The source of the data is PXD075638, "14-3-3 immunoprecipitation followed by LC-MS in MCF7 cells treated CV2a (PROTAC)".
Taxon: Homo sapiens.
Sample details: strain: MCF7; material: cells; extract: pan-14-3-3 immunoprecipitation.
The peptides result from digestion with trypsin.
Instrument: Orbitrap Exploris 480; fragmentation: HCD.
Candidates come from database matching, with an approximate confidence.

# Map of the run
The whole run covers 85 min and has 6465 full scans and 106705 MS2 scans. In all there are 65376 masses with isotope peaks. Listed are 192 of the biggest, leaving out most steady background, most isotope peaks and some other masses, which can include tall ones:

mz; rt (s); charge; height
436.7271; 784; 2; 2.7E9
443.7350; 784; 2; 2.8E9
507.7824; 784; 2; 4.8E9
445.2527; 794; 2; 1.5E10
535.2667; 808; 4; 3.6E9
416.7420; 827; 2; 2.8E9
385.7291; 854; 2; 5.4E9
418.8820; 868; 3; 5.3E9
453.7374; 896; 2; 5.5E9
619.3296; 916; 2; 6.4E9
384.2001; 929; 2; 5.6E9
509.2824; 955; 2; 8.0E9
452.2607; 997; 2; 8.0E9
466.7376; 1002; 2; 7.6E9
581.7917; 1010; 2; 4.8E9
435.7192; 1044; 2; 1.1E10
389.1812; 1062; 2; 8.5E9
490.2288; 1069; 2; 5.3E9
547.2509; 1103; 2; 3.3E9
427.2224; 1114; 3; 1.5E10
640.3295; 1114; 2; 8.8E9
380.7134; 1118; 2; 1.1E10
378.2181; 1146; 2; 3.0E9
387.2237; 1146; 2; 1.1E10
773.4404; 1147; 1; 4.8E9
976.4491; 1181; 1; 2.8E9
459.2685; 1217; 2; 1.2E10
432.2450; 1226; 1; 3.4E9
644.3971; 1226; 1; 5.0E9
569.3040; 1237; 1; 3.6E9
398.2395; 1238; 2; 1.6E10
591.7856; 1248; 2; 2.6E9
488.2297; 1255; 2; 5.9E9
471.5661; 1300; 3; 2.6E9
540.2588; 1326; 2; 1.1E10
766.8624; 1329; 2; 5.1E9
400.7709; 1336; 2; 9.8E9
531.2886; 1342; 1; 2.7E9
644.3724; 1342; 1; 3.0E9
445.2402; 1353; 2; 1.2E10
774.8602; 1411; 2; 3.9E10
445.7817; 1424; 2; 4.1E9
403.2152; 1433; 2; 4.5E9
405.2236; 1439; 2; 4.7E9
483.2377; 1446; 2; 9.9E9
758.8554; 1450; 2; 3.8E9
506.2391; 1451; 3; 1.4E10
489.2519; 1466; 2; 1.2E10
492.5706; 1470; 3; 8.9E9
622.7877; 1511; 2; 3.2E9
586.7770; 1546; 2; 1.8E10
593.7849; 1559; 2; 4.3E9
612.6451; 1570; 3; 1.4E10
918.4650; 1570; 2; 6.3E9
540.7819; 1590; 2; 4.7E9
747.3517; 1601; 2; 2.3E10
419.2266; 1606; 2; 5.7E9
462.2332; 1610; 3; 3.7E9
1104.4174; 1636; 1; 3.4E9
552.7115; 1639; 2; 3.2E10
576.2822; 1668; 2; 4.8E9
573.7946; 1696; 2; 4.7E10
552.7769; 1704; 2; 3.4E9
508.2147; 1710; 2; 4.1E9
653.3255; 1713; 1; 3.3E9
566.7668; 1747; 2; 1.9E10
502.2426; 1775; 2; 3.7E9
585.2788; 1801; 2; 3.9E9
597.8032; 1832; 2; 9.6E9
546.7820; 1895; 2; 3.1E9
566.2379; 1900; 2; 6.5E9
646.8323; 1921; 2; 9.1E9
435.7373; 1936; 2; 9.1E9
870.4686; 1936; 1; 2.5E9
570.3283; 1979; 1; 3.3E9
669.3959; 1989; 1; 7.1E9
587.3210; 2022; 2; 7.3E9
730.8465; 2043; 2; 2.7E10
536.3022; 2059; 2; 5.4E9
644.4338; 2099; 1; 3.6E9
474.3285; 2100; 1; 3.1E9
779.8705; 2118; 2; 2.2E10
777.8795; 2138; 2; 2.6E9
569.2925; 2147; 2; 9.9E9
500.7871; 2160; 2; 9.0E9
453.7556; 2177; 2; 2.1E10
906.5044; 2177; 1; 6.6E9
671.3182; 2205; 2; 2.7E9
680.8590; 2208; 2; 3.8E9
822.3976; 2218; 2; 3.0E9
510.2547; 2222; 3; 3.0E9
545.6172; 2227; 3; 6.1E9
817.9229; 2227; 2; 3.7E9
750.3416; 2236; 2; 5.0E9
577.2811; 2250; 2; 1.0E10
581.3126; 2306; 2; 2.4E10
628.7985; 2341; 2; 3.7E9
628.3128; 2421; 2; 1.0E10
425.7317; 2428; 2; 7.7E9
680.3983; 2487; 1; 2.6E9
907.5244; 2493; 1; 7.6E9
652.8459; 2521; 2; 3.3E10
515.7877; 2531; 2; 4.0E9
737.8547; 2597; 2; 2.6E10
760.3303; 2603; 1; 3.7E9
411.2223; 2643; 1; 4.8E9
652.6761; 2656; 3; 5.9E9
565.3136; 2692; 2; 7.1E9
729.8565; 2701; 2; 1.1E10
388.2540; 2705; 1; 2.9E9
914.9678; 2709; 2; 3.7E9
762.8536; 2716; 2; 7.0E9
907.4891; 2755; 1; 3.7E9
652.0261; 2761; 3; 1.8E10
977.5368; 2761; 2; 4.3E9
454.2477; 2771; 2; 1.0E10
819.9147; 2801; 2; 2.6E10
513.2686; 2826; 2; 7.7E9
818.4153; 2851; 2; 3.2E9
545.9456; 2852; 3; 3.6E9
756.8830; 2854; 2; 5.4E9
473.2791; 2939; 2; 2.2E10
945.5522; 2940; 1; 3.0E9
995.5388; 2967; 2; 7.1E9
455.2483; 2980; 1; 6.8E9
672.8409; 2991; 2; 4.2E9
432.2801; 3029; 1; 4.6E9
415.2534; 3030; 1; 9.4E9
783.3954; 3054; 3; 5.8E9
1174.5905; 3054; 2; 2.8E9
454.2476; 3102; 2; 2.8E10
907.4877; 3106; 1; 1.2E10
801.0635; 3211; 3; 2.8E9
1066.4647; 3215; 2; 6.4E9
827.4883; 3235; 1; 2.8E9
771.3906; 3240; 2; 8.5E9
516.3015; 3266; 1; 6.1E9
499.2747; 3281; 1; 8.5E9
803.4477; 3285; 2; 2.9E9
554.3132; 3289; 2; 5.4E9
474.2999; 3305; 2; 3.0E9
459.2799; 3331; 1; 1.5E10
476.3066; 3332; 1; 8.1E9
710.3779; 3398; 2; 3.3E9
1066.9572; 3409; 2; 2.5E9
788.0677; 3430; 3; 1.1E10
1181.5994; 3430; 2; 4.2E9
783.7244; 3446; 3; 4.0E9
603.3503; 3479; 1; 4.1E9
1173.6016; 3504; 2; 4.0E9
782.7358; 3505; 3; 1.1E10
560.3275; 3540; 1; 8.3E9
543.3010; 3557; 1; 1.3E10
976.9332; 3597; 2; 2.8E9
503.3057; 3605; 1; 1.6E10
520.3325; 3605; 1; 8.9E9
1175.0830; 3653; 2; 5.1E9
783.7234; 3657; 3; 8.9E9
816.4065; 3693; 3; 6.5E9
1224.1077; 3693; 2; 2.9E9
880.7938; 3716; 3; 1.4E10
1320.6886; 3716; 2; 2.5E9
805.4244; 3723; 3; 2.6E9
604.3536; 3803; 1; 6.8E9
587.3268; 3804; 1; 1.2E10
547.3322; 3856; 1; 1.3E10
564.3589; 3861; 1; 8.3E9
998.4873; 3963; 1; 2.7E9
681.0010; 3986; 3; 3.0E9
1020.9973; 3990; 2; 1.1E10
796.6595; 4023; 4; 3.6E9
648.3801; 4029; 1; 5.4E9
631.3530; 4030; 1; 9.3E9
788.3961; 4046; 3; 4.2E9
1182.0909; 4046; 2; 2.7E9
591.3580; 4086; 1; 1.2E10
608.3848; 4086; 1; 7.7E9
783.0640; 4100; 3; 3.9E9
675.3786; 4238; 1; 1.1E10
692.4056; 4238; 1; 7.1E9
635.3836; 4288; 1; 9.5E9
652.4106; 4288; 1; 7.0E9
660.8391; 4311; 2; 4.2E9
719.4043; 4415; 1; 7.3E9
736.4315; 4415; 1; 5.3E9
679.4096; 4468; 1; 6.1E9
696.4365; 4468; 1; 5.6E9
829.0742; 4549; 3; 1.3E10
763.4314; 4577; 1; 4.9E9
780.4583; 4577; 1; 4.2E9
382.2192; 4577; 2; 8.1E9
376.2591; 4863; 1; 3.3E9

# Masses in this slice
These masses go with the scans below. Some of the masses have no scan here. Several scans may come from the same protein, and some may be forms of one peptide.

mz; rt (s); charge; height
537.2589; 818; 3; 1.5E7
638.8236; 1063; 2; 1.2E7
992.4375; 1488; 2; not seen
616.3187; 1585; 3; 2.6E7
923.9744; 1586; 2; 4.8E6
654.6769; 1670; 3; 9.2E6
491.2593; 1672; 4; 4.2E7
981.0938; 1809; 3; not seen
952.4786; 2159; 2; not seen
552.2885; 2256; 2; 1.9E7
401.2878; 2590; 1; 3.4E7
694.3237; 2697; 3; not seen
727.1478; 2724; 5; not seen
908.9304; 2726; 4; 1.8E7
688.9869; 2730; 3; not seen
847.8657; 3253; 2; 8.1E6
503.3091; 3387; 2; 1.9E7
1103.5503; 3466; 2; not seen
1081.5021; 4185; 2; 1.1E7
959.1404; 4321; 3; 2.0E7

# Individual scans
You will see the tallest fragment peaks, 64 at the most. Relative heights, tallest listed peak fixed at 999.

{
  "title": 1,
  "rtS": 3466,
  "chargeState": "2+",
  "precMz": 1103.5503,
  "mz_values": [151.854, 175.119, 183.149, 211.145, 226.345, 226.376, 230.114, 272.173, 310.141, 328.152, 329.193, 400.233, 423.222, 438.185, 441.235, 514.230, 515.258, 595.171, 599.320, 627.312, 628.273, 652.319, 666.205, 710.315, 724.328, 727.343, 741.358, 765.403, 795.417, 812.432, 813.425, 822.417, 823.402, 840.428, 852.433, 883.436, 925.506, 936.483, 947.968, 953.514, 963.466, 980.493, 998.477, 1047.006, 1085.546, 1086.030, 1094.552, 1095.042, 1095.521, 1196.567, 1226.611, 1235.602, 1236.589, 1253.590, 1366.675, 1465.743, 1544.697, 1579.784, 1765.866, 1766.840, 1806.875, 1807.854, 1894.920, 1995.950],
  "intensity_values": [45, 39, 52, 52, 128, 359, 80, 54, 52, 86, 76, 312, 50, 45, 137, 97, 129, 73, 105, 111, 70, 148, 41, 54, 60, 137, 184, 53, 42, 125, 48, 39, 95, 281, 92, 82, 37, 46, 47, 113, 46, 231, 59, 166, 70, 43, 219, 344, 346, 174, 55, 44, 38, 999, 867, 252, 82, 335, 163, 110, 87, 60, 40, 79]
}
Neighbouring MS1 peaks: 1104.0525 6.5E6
Peptide matches:
1. LPTEWNVLGTDQSLHDAGPR (0.99)
Protein: A-kinase anchor protein 13 (AKAP13, Q12802)
Identified fragments:
y1+: 175.119
a2+: 183.149
b2+: 211.145
y2+: 272.173
internal PTE-H2O: 310.141
internal PTE: 328.152
y3+: 329.193
y4+: 400.233
b4-H2O+: 423.222
b4+: 441.235
internal PTEW: 514.230
y5+: 515.258
a5+: 599.320
b5+: 627.312
internal PTEWN: 628.273
y6+: 652.319
b6-NH3+: 724.328
internal PTEWNV: 727.343
b6+: 741.358
y7+: 765.403
a7+: 812.432
b7-H2O+: 822.417
b7-NH3+: 823.402
b7+: 840.428
y8+: 852.433
y16++: 883.436
b8-NH3+: 936.483
b8+: 953.514
y9-NH3+: 963.466
y9+: 980.493
y18++: 998.477
y19++: 1047.006
prec-H2O++: 1094.552
prec-NH3++: 1095.042
y10+: 1095.521
y11+: 1196.567
b11+: 1226.611
y12+: 1253.590
y13+: 1366.675
y14+: 1465.743
y15+: 1579.784
y16+: 1765.866
b16+: 1806.875
y17+: 1894.920
y18+: 1995.950

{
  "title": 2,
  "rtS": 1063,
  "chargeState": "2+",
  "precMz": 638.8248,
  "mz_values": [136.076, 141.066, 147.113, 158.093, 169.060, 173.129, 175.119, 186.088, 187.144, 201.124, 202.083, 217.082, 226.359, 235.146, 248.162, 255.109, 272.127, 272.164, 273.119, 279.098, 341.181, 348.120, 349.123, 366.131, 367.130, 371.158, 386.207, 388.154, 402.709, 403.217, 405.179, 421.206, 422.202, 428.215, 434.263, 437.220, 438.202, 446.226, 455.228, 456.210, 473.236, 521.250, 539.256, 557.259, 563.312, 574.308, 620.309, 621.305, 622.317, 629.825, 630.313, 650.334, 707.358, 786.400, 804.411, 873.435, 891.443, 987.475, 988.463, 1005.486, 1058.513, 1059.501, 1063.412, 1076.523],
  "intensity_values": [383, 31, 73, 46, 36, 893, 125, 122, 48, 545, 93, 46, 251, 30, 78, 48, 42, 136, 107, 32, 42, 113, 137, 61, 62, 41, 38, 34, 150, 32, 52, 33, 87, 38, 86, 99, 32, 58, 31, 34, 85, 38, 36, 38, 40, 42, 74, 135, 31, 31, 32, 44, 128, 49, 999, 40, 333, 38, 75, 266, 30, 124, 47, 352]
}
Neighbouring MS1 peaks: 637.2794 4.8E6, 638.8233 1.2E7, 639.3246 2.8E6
Peptide matches:
1. SLANSPGSESVTK (0.99)
Protein: A-kinase anchor protein 13 (AKAP13, Q12802)
Identified fragments:
y1+: 147.113
internal AN-CO: 158.093
a2+: 173.129
internal AN: 186.088
b2+: 201.124
internal NS: 202.083
internal SE: 217.082
y2+: 248.162
internal ANS-H2O: 255.109
b3+: 272.164
internal ANS: 273.119
internal PGSE: 371.158
b4+: 386.207
y8++: 402.709
y4+: 434.263
y9-H2O++: 437.220
y9++: 446.226
b5-H2O+: 455.228
b5-NH3+: 456.210
b5+: 473.236
internal PGSESV: 557.259
prec-H2O++: 629.825
prec-NH3++: 630.313
y6+: 650.334
y7+: 707.358
y8-H2O+: 786.400
y8+: 804.411
y9-H2O+: 873.435
y9+: 891.443
y10-H2O+: 987.475
y10-NH3+: 988.463
y10+: 1005.486
y11-H2O+: 1058.513
y11-NH3+: 1059.501
y11+: 1076.523

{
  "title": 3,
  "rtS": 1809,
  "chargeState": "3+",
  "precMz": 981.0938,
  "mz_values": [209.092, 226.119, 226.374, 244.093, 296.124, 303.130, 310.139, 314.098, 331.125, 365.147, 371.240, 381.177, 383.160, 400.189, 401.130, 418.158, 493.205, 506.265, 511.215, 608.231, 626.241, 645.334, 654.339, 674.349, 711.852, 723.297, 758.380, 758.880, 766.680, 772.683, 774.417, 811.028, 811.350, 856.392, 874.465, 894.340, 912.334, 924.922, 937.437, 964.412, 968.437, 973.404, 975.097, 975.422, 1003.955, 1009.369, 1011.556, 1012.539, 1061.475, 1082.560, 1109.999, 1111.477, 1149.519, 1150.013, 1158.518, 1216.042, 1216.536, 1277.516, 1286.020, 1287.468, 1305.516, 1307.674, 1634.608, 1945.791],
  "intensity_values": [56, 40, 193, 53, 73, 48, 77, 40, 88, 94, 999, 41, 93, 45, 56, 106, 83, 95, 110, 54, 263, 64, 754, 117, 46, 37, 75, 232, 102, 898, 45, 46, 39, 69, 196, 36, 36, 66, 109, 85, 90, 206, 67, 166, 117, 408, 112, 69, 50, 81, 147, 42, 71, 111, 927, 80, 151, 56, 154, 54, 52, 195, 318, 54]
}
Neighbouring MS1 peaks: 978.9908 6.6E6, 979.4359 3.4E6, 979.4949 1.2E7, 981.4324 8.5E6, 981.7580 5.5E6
Peptide matches:
1. (-17.03)-QPSSQDPPDASHC(+57.02)EDPQAHTVTSDPVR (0.99)
Protein: A-kinase anchor protein 13 (AKAP13, Q12802)
Identified fragments:
b2+: 209.092
internal PQ: 226.119
internal QD: 244.093
b3+: 296.124
internal SSQ: 303.130
internal DPP: 310.139
internal SQD: 331.125
b4-H2O+: 365.147
y3+: 371.240
internal PPDA: 381.177
b4+: 383.160
internal SSQD: 418.158
b5-H2O+: 493.205
y9++: 506.265
b5+: 511.215
b6-H2O+: 608.231
b6+: 626.241
y12-H2O++: 645.334
y12++: 654.339
y6+: 674.349
y13++: 711.852
b7+: 723.297
y15++: 856.392
y8+: 874.465
y16++: 924.922
y17++: 968.437
prec-H2O+++: 975.097
prec-NH3+++: 975.422
y18++: 1003.955
y19++: 1061.475
y10+: 1082.560
y20++: 1109.999
y21-H2O++: 1149.519
y21-NH3++: 1150.013
y21++: 1158.518
y22++: 1216.042
y22++ isotope: 1216.536
b24-NH3++: 1277.516
b24++: 1286.020
y12+: 1307.674
b15+: 1634.608

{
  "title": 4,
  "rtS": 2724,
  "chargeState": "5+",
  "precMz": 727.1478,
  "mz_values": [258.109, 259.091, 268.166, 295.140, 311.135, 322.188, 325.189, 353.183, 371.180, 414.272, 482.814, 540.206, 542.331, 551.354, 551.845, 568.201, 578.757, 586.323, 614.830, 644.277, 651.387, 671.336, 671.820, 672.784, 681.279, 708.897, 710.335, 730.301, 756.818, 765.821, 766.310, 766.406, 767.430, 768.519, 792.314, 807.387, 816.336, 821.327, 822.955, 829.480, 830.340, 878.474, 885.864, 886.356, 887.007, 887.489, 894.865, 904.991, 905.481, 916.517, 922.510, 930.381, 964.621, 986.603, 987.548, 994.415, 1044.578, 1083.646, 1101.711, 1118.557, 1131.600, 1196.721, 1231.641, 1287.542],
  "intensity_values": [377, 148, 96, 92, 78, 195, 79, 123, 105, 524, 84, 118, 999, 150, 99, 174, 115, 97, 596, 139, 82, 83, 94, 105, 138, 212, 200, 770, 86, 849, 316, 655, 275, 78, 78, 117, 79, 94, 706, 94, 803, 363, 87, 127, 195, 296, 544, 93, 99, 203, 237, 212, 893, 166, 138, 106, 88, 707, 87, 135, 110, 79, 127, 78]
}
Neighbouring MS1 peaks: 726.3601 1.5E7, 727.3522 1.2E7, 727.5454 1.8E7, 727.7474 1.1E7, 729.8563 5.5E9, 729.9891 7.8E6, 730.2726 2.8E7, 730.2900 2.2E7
Peptide matches:
1. GKLEGADHSC(+57.02)TMGDAEEAQIDDEAHPVLLQPVAK (0.90)
Protein: A-kinase anchor protein 13 (AKAP13, Q12802)
Identified fragments:
internal EGA: 258.109
internal EE: 259.091
internal PVA: 268.166
internal QPV: 325.189
y4+: 414.272
y9++: 482.814
y5+: 542.331
internal PVLLQ: 551.354
b11++: 578.757
b12++: 644.277
y12++: 651.387
b7+: 671.336
b13++: 672.784
y13++: 708.897
b14++: 730.301
b15-H2O++: 756.818
b15++: 765.821
y14++: 766.406
y15++: 822.955
b16++: 830.340
y16-NH3++: 878.474
b17-H2O++: 885.864
b17-NH3++: 886.356
b17++: 894.865
y17++: 922.510
b18++: 930.381
y9+: 964.621
b19++: 994.415
b12+: 1287.542

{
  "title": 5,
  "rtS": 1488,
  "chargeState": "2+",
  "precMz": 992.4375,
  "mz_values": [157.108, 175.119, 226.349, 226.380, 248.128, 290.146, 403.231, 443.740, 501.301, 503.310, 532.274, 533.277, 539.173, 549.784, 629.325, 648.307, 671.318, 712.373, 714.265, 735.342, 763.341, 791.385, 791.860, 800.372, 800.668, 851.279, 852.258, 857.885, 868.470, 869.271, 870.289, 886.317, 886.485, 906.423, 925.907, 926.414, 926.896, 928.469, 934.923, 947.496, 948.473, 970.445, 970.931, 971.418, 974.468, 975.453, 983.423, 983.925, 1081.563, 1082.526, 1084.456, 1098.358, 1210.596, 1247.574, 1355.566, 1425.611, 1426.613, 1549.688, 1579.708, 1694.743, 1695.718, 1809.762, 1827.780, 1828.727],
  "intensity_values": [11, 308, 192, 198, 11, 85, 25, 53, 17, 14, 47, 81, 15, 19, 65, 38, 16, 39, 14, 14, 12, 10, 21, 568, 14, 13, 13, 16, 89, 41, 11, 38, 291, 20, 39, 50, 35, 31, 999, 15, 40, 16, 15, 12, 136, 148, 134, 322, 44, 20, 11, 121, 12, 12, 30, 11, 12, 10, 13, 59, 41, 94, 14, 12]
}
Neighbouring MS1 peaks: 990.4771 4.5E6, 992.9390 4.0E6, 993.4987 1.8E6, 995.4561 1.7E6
Peptide matches:
1. DGPDGNSNEPDTRPLEDR (0.99)
Protein: A-kinase anchor protein 13 (AKAP13, Q12802)
Identified fragments:
y1-H2O+: 157.108
y1+: 175.119
y2+: 290.146
y4+: 532.274
b6-NH3+: 539.173
y9++: 549.784
y5+: 629.325
y11++: 671.318
y13-NH3++: 763.341
y14-NH3++: 791.860
y14++: 800.372
y15++: 857.885
y7-H2O+: 868.470
b9+: 886.317
y7+: 886.485
y16++: 906.423
y17-H2O++: 925.907
y17-NH3++: 926.414
y17++: 934.923
prec-H2O++: 983.423
prec-NH3++: 983.925
b13+: 1355.566
b16+: 1694.743
b17+: 1809.762

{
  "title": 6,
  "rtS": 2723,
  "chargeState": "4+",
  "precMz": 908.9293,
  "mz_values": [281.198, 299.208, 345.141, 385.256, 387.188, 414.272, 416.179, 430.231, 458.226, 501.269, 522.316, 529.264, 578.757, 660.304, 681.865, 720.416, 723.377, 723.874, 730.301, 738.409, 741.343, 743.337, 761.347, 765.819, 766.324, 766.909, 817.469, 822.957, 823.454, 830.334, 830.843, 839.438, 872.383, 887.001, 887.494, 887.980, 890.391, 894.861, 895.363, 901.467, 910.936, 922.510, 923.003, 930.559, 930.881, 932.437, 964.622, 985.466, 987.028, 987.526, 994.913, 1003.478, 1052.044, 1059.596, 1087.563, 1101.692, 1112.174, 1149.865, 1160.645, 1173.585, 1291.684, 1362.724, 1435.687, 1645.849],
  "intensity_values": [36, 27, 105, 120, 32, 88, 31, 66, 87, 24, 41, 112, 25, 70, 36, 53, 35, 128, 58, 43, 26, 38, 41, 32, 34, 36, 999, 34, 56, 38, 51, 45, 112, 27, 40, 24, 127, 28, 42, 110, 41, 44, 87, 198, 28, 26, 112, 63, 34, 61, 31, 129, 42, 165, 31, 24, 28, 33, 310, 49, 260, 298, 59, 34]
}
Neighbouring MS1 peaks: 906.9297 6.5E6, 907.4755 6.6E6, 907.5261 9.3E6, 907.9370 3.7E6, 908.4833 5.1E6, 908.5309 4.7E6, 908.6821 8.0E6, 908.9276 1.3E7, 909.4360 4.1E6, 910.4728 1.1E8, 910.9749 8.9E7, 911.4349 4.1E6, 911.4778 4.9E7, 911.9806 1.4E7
Peptide matches:
1. GKLEGADHSC(+57.02)TMGDAEEAQ(+0.98)IDDEAHPVLLQPVAK (0.50)
Protein: A-kinase anchor protein 13 (AKAP13, Q12802), if the peptide is right
Identified fragments:
b3-H2O+: 281.198
b3+: 299.208
y4+: 414.272
b11++: 578.757
b14++: 730.301
b15++: 765.819
b15++ isotope: 766.324
y15++: 822.957
y15++ isotope: 823.454
b16++: 830.334
b17++: 894.861
b17++ isotope: 895.363
y17++: 923.003
y9+: 964.622
y18++: 987.526
b19++: 994.913
y19++: 1052.044
y20++: 1087.563
y10+: 1101.692
y31+++: 1112.174
y32+++: 1149.865
y22++: 1173.585

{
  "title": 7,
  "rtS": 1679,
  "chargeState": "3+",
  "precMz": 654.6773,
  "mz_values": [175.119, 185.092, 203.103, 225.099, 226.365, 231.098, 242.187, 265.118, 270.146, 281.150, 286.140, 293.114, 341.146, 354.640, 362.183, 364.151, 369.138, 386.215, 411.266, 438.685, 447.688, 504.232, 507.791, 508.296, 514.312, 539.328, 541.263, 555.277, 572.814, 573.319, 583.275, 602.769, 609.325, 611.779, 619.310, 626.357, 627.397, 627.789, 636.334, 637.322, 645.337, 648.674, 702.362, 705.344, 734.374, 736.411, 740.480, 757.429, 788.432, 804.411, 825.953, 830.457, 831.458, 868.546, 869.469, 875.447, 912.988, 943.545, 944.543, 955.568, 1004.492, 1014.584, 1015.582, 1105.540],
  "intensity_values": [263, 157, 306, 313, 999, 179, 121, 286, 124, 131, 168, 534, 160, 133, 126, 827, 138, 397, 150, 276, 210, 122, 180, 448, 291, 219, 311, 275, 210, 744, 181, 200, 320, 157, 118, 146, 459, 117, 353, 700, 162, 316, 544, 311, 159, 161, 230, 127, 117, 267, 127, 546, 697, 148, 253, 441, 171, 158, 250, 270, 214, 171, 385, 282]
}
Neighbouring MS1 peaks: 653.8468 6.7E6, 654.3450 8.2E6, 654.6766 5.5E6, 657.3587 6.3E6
Peptide matches:
1. HSSHGSDVSLSQILKPNR (0.99)
Protein: A-kinase anchor protein 13 (AKAP13, Q12802)
Identified fragments:
y1+: 175.119
b2+: 225.099
b7++: 354.640
y3+: 386.215
b9-H2O++: 438.685
b9++: 447.688
b10++: 504.232
y4+: 514.312
b12-H2O++: 602.769
b12++: 611.779
y5+: 627.397
prec-H2O+++: 648.674
y6+: 740.480
y14++: 757.429
y15++: 825.953
y7+: 868.546
y16++: 869.469
y17++: 912.988
y8+: 955.568
Further peaks fit a co-eluting peptide: YEALKEPMVAR, 2+, precursor 653.84. Ions: b2+ 293.114, b3+ 364.151, y5+ 573.319, y6+ 702.362, b6+ 734.374, y7+ 830.457, y8+ 943.545, y9+ 1014.584

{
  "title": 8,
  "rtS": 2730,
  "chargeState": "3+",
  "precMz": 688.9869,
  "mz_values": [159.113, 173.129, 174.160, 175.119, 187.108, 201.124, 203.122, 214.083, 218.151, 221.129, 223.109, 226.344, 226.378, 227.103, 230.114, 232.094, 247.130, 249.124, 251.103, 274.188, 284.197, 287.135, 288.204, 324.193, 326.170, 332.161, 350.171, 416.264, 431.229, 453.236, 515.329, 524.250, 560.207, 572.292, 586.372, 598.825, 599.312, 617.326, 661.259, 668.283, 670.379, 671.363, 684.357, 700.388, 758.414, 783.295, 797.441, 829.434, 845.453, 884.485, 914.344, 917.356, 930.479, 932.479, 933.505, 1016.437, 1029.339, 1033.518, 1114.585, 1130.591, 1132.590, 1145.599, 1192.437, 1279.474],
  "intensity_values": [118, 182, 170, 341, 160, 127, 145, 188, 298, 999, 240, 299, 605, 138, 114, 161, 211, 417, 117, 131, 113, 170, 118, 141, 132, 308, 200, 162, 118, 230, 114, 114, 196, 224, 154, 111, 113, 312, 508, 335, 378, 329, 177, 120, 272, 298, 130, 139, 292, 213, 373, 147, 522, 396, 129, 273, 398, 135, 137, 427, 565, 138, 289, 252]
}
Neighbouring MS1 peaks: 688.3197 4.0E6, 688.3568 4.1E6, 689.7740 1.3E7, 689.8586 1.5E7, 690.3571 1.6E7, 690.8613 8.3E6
Peptide matches:
1. SSGMPTDQESLSSGDAVLQR (0.90)
Protein: A-kinase anchor protein 13 (AKAP13, Q12802)
Identified fragments:
y1+: 175.119
b3-H2O+: 214.083
b3+: 232.094
y3+: 416.264
y4+: 515.329
y5+: 586.372
y6-NH3+: 684.357
y7+: 758.414
y8+: 845.453
y9+: 932.479
y11-H2O+: 1114.585
y11+: 1132.590
Further peaks fit a co-eluting peptide: VSYDMDGFC(+57.02)ER, 2+, precursor 689.77. Ions: b2+ 187.108, b3+ 350.171, y5+ 668.283, y9+ 1192.437, y10+ 1279.474

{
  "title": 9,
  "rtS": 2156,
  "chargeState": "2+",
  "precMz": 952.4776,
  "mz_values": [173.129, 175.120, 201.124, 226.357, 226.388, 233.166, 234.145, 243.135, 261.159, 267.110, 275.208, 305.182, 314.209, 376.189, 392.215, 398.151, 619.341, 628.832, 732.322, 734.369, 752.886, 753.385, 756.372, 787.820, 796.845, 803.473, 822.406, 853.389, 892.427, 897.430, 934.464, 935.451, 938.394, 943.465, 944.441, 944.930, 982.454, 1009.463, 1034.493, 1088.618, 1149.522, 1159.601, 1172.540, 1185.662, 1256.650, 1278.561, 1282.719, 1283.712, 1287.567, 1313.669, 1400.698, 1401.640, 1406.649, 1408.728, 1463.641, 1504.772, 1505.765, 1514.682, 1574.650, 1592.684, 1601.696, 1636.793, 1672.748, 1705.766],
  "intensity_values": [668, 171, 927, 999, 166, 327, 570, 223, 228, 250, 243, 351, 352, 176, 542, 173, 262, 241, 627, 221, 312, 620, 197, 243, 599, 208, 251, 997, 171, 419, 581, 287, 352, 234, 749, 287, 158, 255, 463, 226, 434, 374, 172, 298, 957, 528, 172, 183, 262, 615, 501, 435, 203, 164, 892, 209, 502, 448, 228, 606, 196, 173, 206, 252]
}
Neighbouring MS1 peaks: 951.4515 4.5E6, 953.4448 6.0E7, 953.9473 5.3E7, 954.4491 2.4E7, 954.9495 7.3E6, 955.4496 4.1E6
Peptide matches:
1. FLDQSGPPSGDVNSLDKK (0.99)
Protein: A-kinase anchor protein 13 (AKAP13, Q12802)
Identified fragments:
a2+: 233.166
b2+: 261.159
y2+: 275.208
b3+: 376.189
y12++: 628.832
y15-NH3++: 756.372
y7+: 803.473
y16++: 822.406
prec-H2O++: 943.465
y11+: 1159.601
y12+: 1256.650
y13+: 1313.669
y14+: 1400.698
b14+: 1401.640

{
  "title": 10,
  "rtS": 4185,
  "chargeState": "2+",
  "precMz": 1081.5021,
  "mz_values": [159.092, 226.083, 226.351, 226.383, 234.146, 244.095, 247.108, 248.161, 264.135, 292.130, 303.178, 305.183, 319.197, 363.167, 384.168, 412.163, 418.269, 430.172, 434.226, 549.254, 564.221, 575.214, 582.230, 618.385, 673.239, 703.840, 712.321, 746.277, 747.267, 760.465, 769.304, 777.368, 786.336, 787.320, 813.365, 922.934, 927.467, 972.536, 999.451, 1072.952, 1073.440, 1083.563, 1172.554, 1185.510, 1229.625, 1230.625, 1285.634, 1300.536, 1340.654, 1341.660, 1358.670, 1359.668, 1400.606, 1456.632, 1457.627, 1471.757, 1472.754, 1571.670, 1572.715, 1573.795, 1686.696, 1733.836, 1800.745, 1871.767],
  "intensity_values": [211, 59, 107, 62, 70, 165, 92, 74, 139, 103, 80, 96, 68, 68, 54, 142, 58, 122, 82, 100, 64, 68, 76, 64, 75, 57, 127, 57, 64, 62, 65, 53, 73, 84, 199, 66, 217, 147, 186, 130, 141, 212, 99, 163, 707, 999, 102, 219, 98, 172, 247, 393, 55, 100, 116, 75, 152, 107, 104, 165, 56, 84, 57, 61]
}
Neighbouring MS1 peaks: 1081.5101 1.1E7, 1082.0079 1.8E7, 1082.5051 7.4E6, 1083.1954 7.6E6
Peptide matches:
1. ENWC(+57.02)TIEPC(+57.02)PDAASLLASK (0.99)
Protein: A-kinase anchor protein 13 (AKAP13, Q12802)
Identified fragments:
imm(W): 159.092
b2-H2O+: 226.083
y2+: 234.146
b2+: 244.095
y3+: 305.183
b3-H2O+: 412.163
y4+: 418.269
b3+: 430.172
y6+: 618.385
b5-H2O+: 673.239
y8+: 760.465
b6-H2O+: 786.336
b6-NH3+: 787.320
y10+: 972.536
y12+: 1229.625
y12+ isotope: 1230.625
y13-H2O+: 1340.654
y13-NH3+: 1341.660
y13+: 1358.670
y13+ isotope: 1359.668
y14+: 1471.757
Further peaks fit a co-eluting peptide: QYANDNGVDGEWTYDDATK, 2+, precursor 1081.46. Ions: y2+ 248.161, b2+ 292.130, y3+ 319.197, b3+ 363.167, y4+ 434.226, y5+ 549.254, y6+ 712.321, y7+ 813.365, y8+ 999.451, y10+ 1185.510, y11+ 1300.536, y13+ 1456.632

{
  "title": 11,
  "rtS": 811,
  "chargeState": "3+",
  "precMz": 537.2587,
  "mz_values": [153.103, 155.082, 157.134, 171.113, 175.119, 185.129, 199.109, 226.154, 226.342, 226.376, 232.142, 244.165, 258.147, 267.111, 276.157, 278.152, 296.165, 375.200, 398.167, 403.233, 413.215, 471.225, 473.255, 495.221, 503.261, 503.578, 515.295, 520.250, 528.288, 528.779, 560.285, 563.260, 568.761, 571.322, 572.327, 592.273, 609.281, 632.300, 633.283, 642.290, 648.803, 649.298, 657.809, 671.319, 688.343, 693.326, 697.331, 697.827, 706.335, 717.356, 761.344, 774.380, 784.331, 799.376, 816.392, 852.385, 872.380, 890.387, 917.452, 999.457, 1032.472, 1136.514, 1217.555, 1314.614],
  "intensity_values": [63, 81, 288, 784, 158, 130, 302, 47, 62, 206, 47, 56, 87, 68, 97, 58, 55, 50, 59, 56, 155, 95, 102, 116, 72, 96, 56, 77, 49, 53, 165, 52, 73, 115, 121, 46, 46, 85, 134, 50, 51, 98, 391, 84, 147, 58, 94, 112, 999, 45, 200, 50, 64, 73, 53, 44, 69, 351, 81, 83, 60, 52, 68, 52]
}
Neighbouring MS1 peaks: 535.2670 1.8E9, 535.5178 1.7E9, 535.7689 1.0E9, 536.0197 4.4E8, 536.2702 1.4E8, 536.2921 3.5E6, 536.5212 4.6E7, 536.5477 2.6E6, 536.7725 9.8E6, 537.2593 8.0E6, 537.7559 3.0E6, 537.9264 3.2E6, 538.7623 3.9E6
Peptide matches:
1. TPPPGQDTQQFHEK (0.99)
Protein: A-kinase anchor protein 13 (AKAP13, Q12802)
Identified fragments:
internal PG: 155.082
a2+: 171.113
b2+: 199.109
y2-H2O+: 258.147
internal HE: 267.111
y2+: 276.157
b3-H2O+: 278.152
b3+: 296.165
b4-H2O+: 375.200
internal PGQD: 398.167
y3+: 413.215
y12+++: 471.225
internal PPGQD: 495.221
y13+++: 503.578
y4+: 560.285
internal PPPGQD: 592.273
y10++: 609.281
y11-H2O++: 648.803
y11-NH3++: 649.298
y11++: 657.809
y5-NH3+: 671.319
y5+: 688.343
b7+: 693.326
y12-H2O++: 697.331
y12-NH3++: 697.827
y12++: 706.335
y6-NH3+: 799.376
y7+: 917.452
y8+: 1032.472
y10+: 1217.555
y11+: 1314.614
Further peaks fit a co-eluting peptide: ALEEEQEAR, 2+, precursor 537.76. Ions: y1+ 175.119, b2+ 185.129, y4+ 503.261, y5+ 632.300, y6+ 761.344, y7+ 890.387

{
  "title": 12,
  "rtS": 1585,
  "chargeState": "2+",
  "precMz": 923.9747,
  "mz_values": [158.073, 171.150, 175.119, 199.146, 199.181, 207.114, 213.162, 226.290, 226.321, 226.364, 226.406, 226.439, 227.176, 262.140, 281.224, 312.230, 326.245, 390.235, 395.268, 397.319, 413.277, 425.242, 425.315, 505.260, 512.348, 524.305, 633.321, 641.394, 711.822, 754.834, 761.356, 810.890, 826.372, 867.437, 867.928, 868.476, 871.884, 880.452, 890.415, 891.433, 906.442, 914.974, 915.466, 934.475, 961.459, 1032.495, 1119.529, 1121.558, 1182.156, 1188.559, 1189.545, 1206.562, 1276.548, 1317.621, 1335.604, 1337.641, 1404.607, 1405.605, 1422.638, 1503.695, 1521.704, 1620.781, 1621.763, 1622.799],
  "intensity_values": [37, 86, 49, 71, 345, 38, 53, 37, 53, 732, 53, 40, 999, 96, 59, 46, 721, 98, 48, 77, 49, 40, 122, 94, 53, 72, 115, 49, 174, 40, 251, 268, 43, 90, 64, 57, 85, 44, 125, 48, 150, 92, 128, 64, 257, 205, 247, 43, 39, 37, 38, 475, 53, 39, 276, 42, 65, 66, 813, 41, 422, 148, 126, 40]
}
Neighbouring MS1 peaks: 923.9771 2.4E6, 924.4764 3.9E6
Peptide matches:
1. LLVVSESSAAQEQDKDK (0.99)
Protein: A-kinase anchor protein 13 (AKAP13, Q12802)
Identified fragments:
internal VV-CO: 171.150
internal VV: 199.146
a2+: 199.181
internal LV: 213.162
b2+: 227.176
y2+: 262.140
internal LVV: 312.230
b3+: 326.245
y3+: 390.235
a4+: 397.319
b4+: 425.315
y4+: 505.260
b5+: 512.348
y5+: 633.321
y13++: 711.822
y14++: 761.356
y15++: 810.890
y16++: 867.437
b9-H2O+: 868.476
y7+: 890.415
prec-H2O++: 914.974
prec-NH3++: 915.466
y8+: 961.459
y9+: 1032.495
y10+: 1119.529
y11-H2O+: 1188.559
y11-NH3+: 1189.545
y11+: 1206.562
y12+: 1335.604
y13-NH3+: 1405.605
y13+: 1422.638
y14-H2O+: 1503.695
y14+: 1521.704
y15+: 1620.781

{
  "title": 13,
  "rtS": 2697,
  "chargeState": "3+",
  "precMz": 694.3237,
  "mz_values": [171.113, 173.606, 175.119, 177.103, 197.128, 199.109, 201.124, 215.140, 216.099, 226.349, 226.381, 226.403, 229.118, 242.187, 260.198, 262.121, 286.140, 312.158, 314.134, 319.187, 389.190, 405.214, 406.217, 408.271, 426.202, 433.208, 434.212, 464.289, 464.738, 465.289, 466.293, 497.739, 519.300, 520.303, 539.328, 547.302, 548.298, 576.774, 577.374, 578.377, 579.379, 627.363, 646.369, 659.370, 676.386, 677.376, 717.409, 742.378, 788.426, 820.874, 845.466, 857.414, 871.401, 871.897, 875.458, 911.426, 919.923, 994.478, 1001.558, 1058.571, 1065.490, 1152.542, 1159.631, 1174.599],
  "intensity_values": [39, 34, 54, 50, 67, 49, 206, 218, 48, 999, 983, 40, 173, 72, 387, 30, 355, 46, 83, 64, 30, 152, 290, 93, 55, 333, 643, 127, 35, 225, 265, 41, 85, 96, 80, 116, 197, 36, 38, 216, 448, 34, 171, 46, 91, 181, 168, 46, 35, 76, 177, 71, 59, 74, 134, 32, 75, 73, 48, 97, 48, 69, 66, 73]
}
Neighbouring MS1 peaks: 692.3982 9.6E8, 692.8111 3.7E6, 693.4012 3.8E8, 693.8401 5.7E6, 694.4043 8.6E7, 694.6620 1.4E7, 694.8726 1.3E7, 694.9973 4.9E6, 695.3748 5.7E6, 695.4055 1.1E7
Peptide matches:
1. ELPTDMELSAHDDGAPAGVR (0.90)
Protein: A-kinase anchor protein 13 (AKAP13, Q12802)
Identified fragments:
y1+: 175.119
a2+: 215.140
y10++: 497.739
y12++: 576.774
y7+: 627.363
y8+: 742.378
y16++: 820.874
y9+: 857.414
y17++: 871.401
y17++ isotope: 871.897
b8-H2O+: 911.426
y18++: 919.923
y10+: 994.478
y12+: 1152.542

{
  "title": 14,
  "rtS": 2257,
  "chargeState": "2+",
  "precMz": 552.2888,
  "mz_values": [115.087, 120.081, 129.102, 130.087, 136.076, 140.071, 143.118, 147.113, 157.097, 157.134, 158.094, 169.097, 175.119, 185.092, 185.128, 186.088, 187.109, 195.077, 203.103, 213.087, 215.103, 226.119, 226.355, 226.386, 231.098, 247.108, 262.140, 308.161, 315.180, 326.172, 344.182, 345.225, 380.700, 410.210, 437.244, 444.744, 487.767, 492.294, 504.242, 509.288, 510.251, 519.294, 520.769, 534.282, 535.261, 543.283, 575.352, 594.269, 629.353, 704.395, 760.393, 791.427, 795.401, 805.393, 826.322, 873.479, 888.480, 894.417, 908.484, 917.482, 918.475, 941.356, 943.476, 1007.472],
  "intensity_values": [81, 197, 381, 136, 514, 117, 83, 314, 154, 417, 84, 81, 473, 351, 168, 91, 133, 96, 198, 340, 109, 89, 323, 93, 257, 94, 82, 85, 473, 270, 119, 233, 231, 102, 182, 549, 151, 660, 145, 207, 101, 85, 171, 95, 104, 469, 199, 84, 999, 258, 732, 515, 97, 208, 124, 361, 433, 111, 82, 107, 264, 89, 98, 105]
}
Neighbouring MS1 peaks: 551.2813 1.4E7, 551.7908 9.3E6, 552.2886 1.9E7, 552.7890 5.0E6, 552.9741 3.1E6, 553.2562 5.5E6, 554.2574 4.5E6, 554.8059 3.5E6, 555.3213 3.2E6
Peptide matches:
1. ETLMHFAVR (0.99)
Protein: A-kinase anchor protein 13 (AKAP13, Q12802)
Identified fragments:
imm(F): 120.081
y1-NH3+: 158.094
y1+: 175.119
a2+: 203.103
b2-H2O+: 213.087
b2+: 231.098
y5++: 315.180
b3-H2O+: 326.172
b3+: 344.182
y3+: 345.225
y6++: 380.700
y7++: 437.244
y8++: 487.767
y4+: 492.294
prec-H2O++: 543.283
b5-H2O+: 594.269
y5+: 629.353
y6+: 760.393
y7+: 873.479

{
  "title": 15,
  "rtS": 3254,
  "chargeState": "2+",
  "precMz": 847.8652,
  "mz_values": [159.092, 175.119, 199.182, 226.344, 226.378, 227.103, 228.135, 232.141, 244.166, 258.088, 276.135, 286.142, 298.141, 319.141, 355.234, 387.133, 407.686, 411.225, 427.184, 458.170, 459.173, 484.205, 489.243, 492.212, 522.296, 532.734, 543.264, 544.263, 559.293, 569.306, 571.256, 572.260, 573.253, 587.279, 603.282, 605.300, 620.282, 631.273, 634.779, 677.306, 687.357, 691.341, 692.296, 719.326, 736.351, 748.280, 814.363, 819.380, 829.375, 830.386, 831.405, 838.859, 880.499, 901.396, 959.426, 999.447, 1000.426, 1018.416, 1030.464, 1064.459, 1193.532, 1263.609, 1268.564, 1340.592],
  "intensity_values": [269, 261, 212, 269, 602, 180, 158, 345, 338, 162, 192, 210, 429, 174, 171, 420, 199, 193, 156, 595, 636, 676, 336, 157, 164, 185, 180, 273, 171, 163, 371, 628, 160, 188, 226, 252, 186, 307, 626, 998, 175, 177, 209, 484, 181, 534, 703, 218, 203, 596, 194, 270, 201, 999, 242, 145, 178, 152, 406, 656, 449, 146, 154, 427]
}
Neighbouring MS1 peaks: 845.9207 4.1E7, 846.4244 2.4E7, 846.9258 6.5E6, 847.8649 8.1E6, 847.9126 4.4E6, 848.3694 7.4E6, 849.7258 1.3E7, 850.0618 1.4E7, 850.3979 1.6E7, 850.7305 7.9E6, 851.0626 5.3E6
Peptide matches:
1. (-17.03)-QSLDGFYSHGMGAEGR (0.99)
Protein: A-kinase anchor protein 13 (AKAP13, Q12802)
Identified fragments:
y1+: 175.119
y2+: 232.141
internal LDG: 286.142
y8++: 407.686
b4+: 427.184
b5+: 484.205
y5+: 489.243
y10++: 532.734
a6+: 603.282
y6+: 620.282
b6+: 631.273
y12++: 634.779
y7+: 677.306
y13++: 692.296
y8+: 814.363
prec-H2O++: 838.859
y9+: 901.396
b9-H2O+: 1000.426
y10+: 1064.459

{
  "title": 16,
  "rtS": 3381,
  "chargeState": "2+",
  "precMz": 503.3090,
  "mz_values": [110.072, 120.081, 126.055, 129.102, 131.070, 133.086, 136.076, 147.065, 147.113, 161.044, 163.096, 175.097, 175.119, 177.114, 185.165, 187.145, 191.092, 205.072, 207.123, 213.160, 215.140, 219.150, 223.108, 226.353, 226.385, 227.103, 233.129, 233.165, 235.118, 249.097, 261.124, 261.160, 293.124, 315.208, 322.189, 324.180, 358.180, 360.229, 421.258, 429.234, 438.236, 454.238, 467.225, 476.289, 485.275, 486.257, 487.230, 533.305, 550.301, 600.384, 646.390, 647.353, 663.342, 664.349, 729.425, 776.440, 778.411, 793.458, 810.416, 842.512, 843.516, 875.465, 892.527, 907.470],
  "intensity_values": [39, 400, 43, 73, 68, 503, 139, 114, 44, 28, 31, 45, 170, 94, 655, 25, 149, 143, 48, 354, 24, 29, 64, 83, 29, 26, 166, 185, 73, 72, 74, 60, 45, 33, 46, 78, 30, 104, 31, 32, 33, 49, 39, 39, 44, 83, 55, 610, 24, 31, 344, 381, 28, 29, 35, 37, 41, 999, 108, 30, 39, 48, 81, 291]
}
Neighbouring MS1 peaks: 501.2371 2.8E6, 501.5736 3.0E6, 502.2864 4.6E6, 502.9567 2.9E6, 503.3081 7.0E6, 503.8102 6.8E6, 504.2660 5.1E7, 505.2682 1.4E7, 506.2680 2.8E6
Peptide matches:
1. LVFLGSTLR (0.99)
Protein: A-kinase anchor protein 13 (AKAP13, Q12802)
Identified fragments:
imm(F): 120.081
y1+: 175.119
a2+: 185.165
internal TL-CO: 187.145
b2+: 213.160
internal TL: 215.140
internal FL-CO: 233.165
internal FL: 261.160
b3+: 360.229
y4+: 476.289
y5+: 533.305
y6+: 646.390
y7+: 793.458
y8+: 892.527

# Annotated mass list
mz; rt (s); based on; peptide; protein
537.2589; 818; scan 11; TPPPGQDTQQFHEK; AKAP13
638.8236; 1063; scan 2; SLANSPGSESVTK; AKAP13
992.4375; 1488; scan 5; DGPDGNSNEPDTRPLEDR; AKAP13
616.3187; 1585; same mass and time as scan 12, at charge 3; LLVVSESSAAQEQDKDK; AKAP13
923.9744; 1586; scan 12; LLVVSESSAAQEQDKDK; AKAP13
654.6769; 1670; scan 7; HSSHGSDVSLSQILKPNR; AKAP13
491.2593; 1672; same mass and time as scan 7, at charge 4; HSSHGSDVSLSQILKPNR; AKAP13
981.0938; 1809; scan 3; (-17.03)-QPSSQDPPDASHC(+57.02)EDPQAHTVTSDPVR; AKAP13
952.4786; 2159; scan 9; FLDQSGPPSGDVNSLDKK; AKAP13
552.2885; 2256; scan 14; ETLMHFAVR; AKAP13
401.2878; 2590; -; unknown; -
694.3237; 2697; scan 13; ELPTDMELSAHDDGAPAGVR; AKAP13
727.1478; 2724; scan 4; GKLEGADHSC(+57.02)TMGDAEEAQIDDEAHPVLLQPVAK; AKAP13
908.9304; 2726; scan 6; GKLEGADHSC(+57.02)TMGDAEEAQ(+0.98)IDDEAHPVLLQPVAK (only a guess); AKAP13, if the peptide is right
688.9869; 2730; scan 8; SSGMPTDQESLSSGDAVLQR; AKAP13
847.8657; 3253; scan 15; (-17.03)-QSLDGFYSHGMGAEGR; AKAP13
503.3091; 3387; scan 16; LVFLGSTLR; AKAP13
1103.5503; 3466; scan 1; LPTEWNVLGTDQSLHDAGPR; AKAP13
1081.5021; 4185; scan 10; ENWC(+57.02)TIEPC(+57.02)PDAASLLASK; AKAP13
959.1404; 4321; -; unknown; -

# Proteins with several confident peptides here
- Scans 1, 2, 3, 4, 5, 7, 8, 9, 10, 11, 12, 13, 14, 15 and 16: 15 peptides of A-kinase anchor protein 13 (AKAP13, Q12802). These scans cover residues 34-42, 118-135, 145-173, 429-448, 697-723, 786-798, 826-843, 914-930, 953-966, 1160-1213, 1391-1409, 1484-1501 and 1506-1521 of its 2813 residues. Scan 6 may belong here too.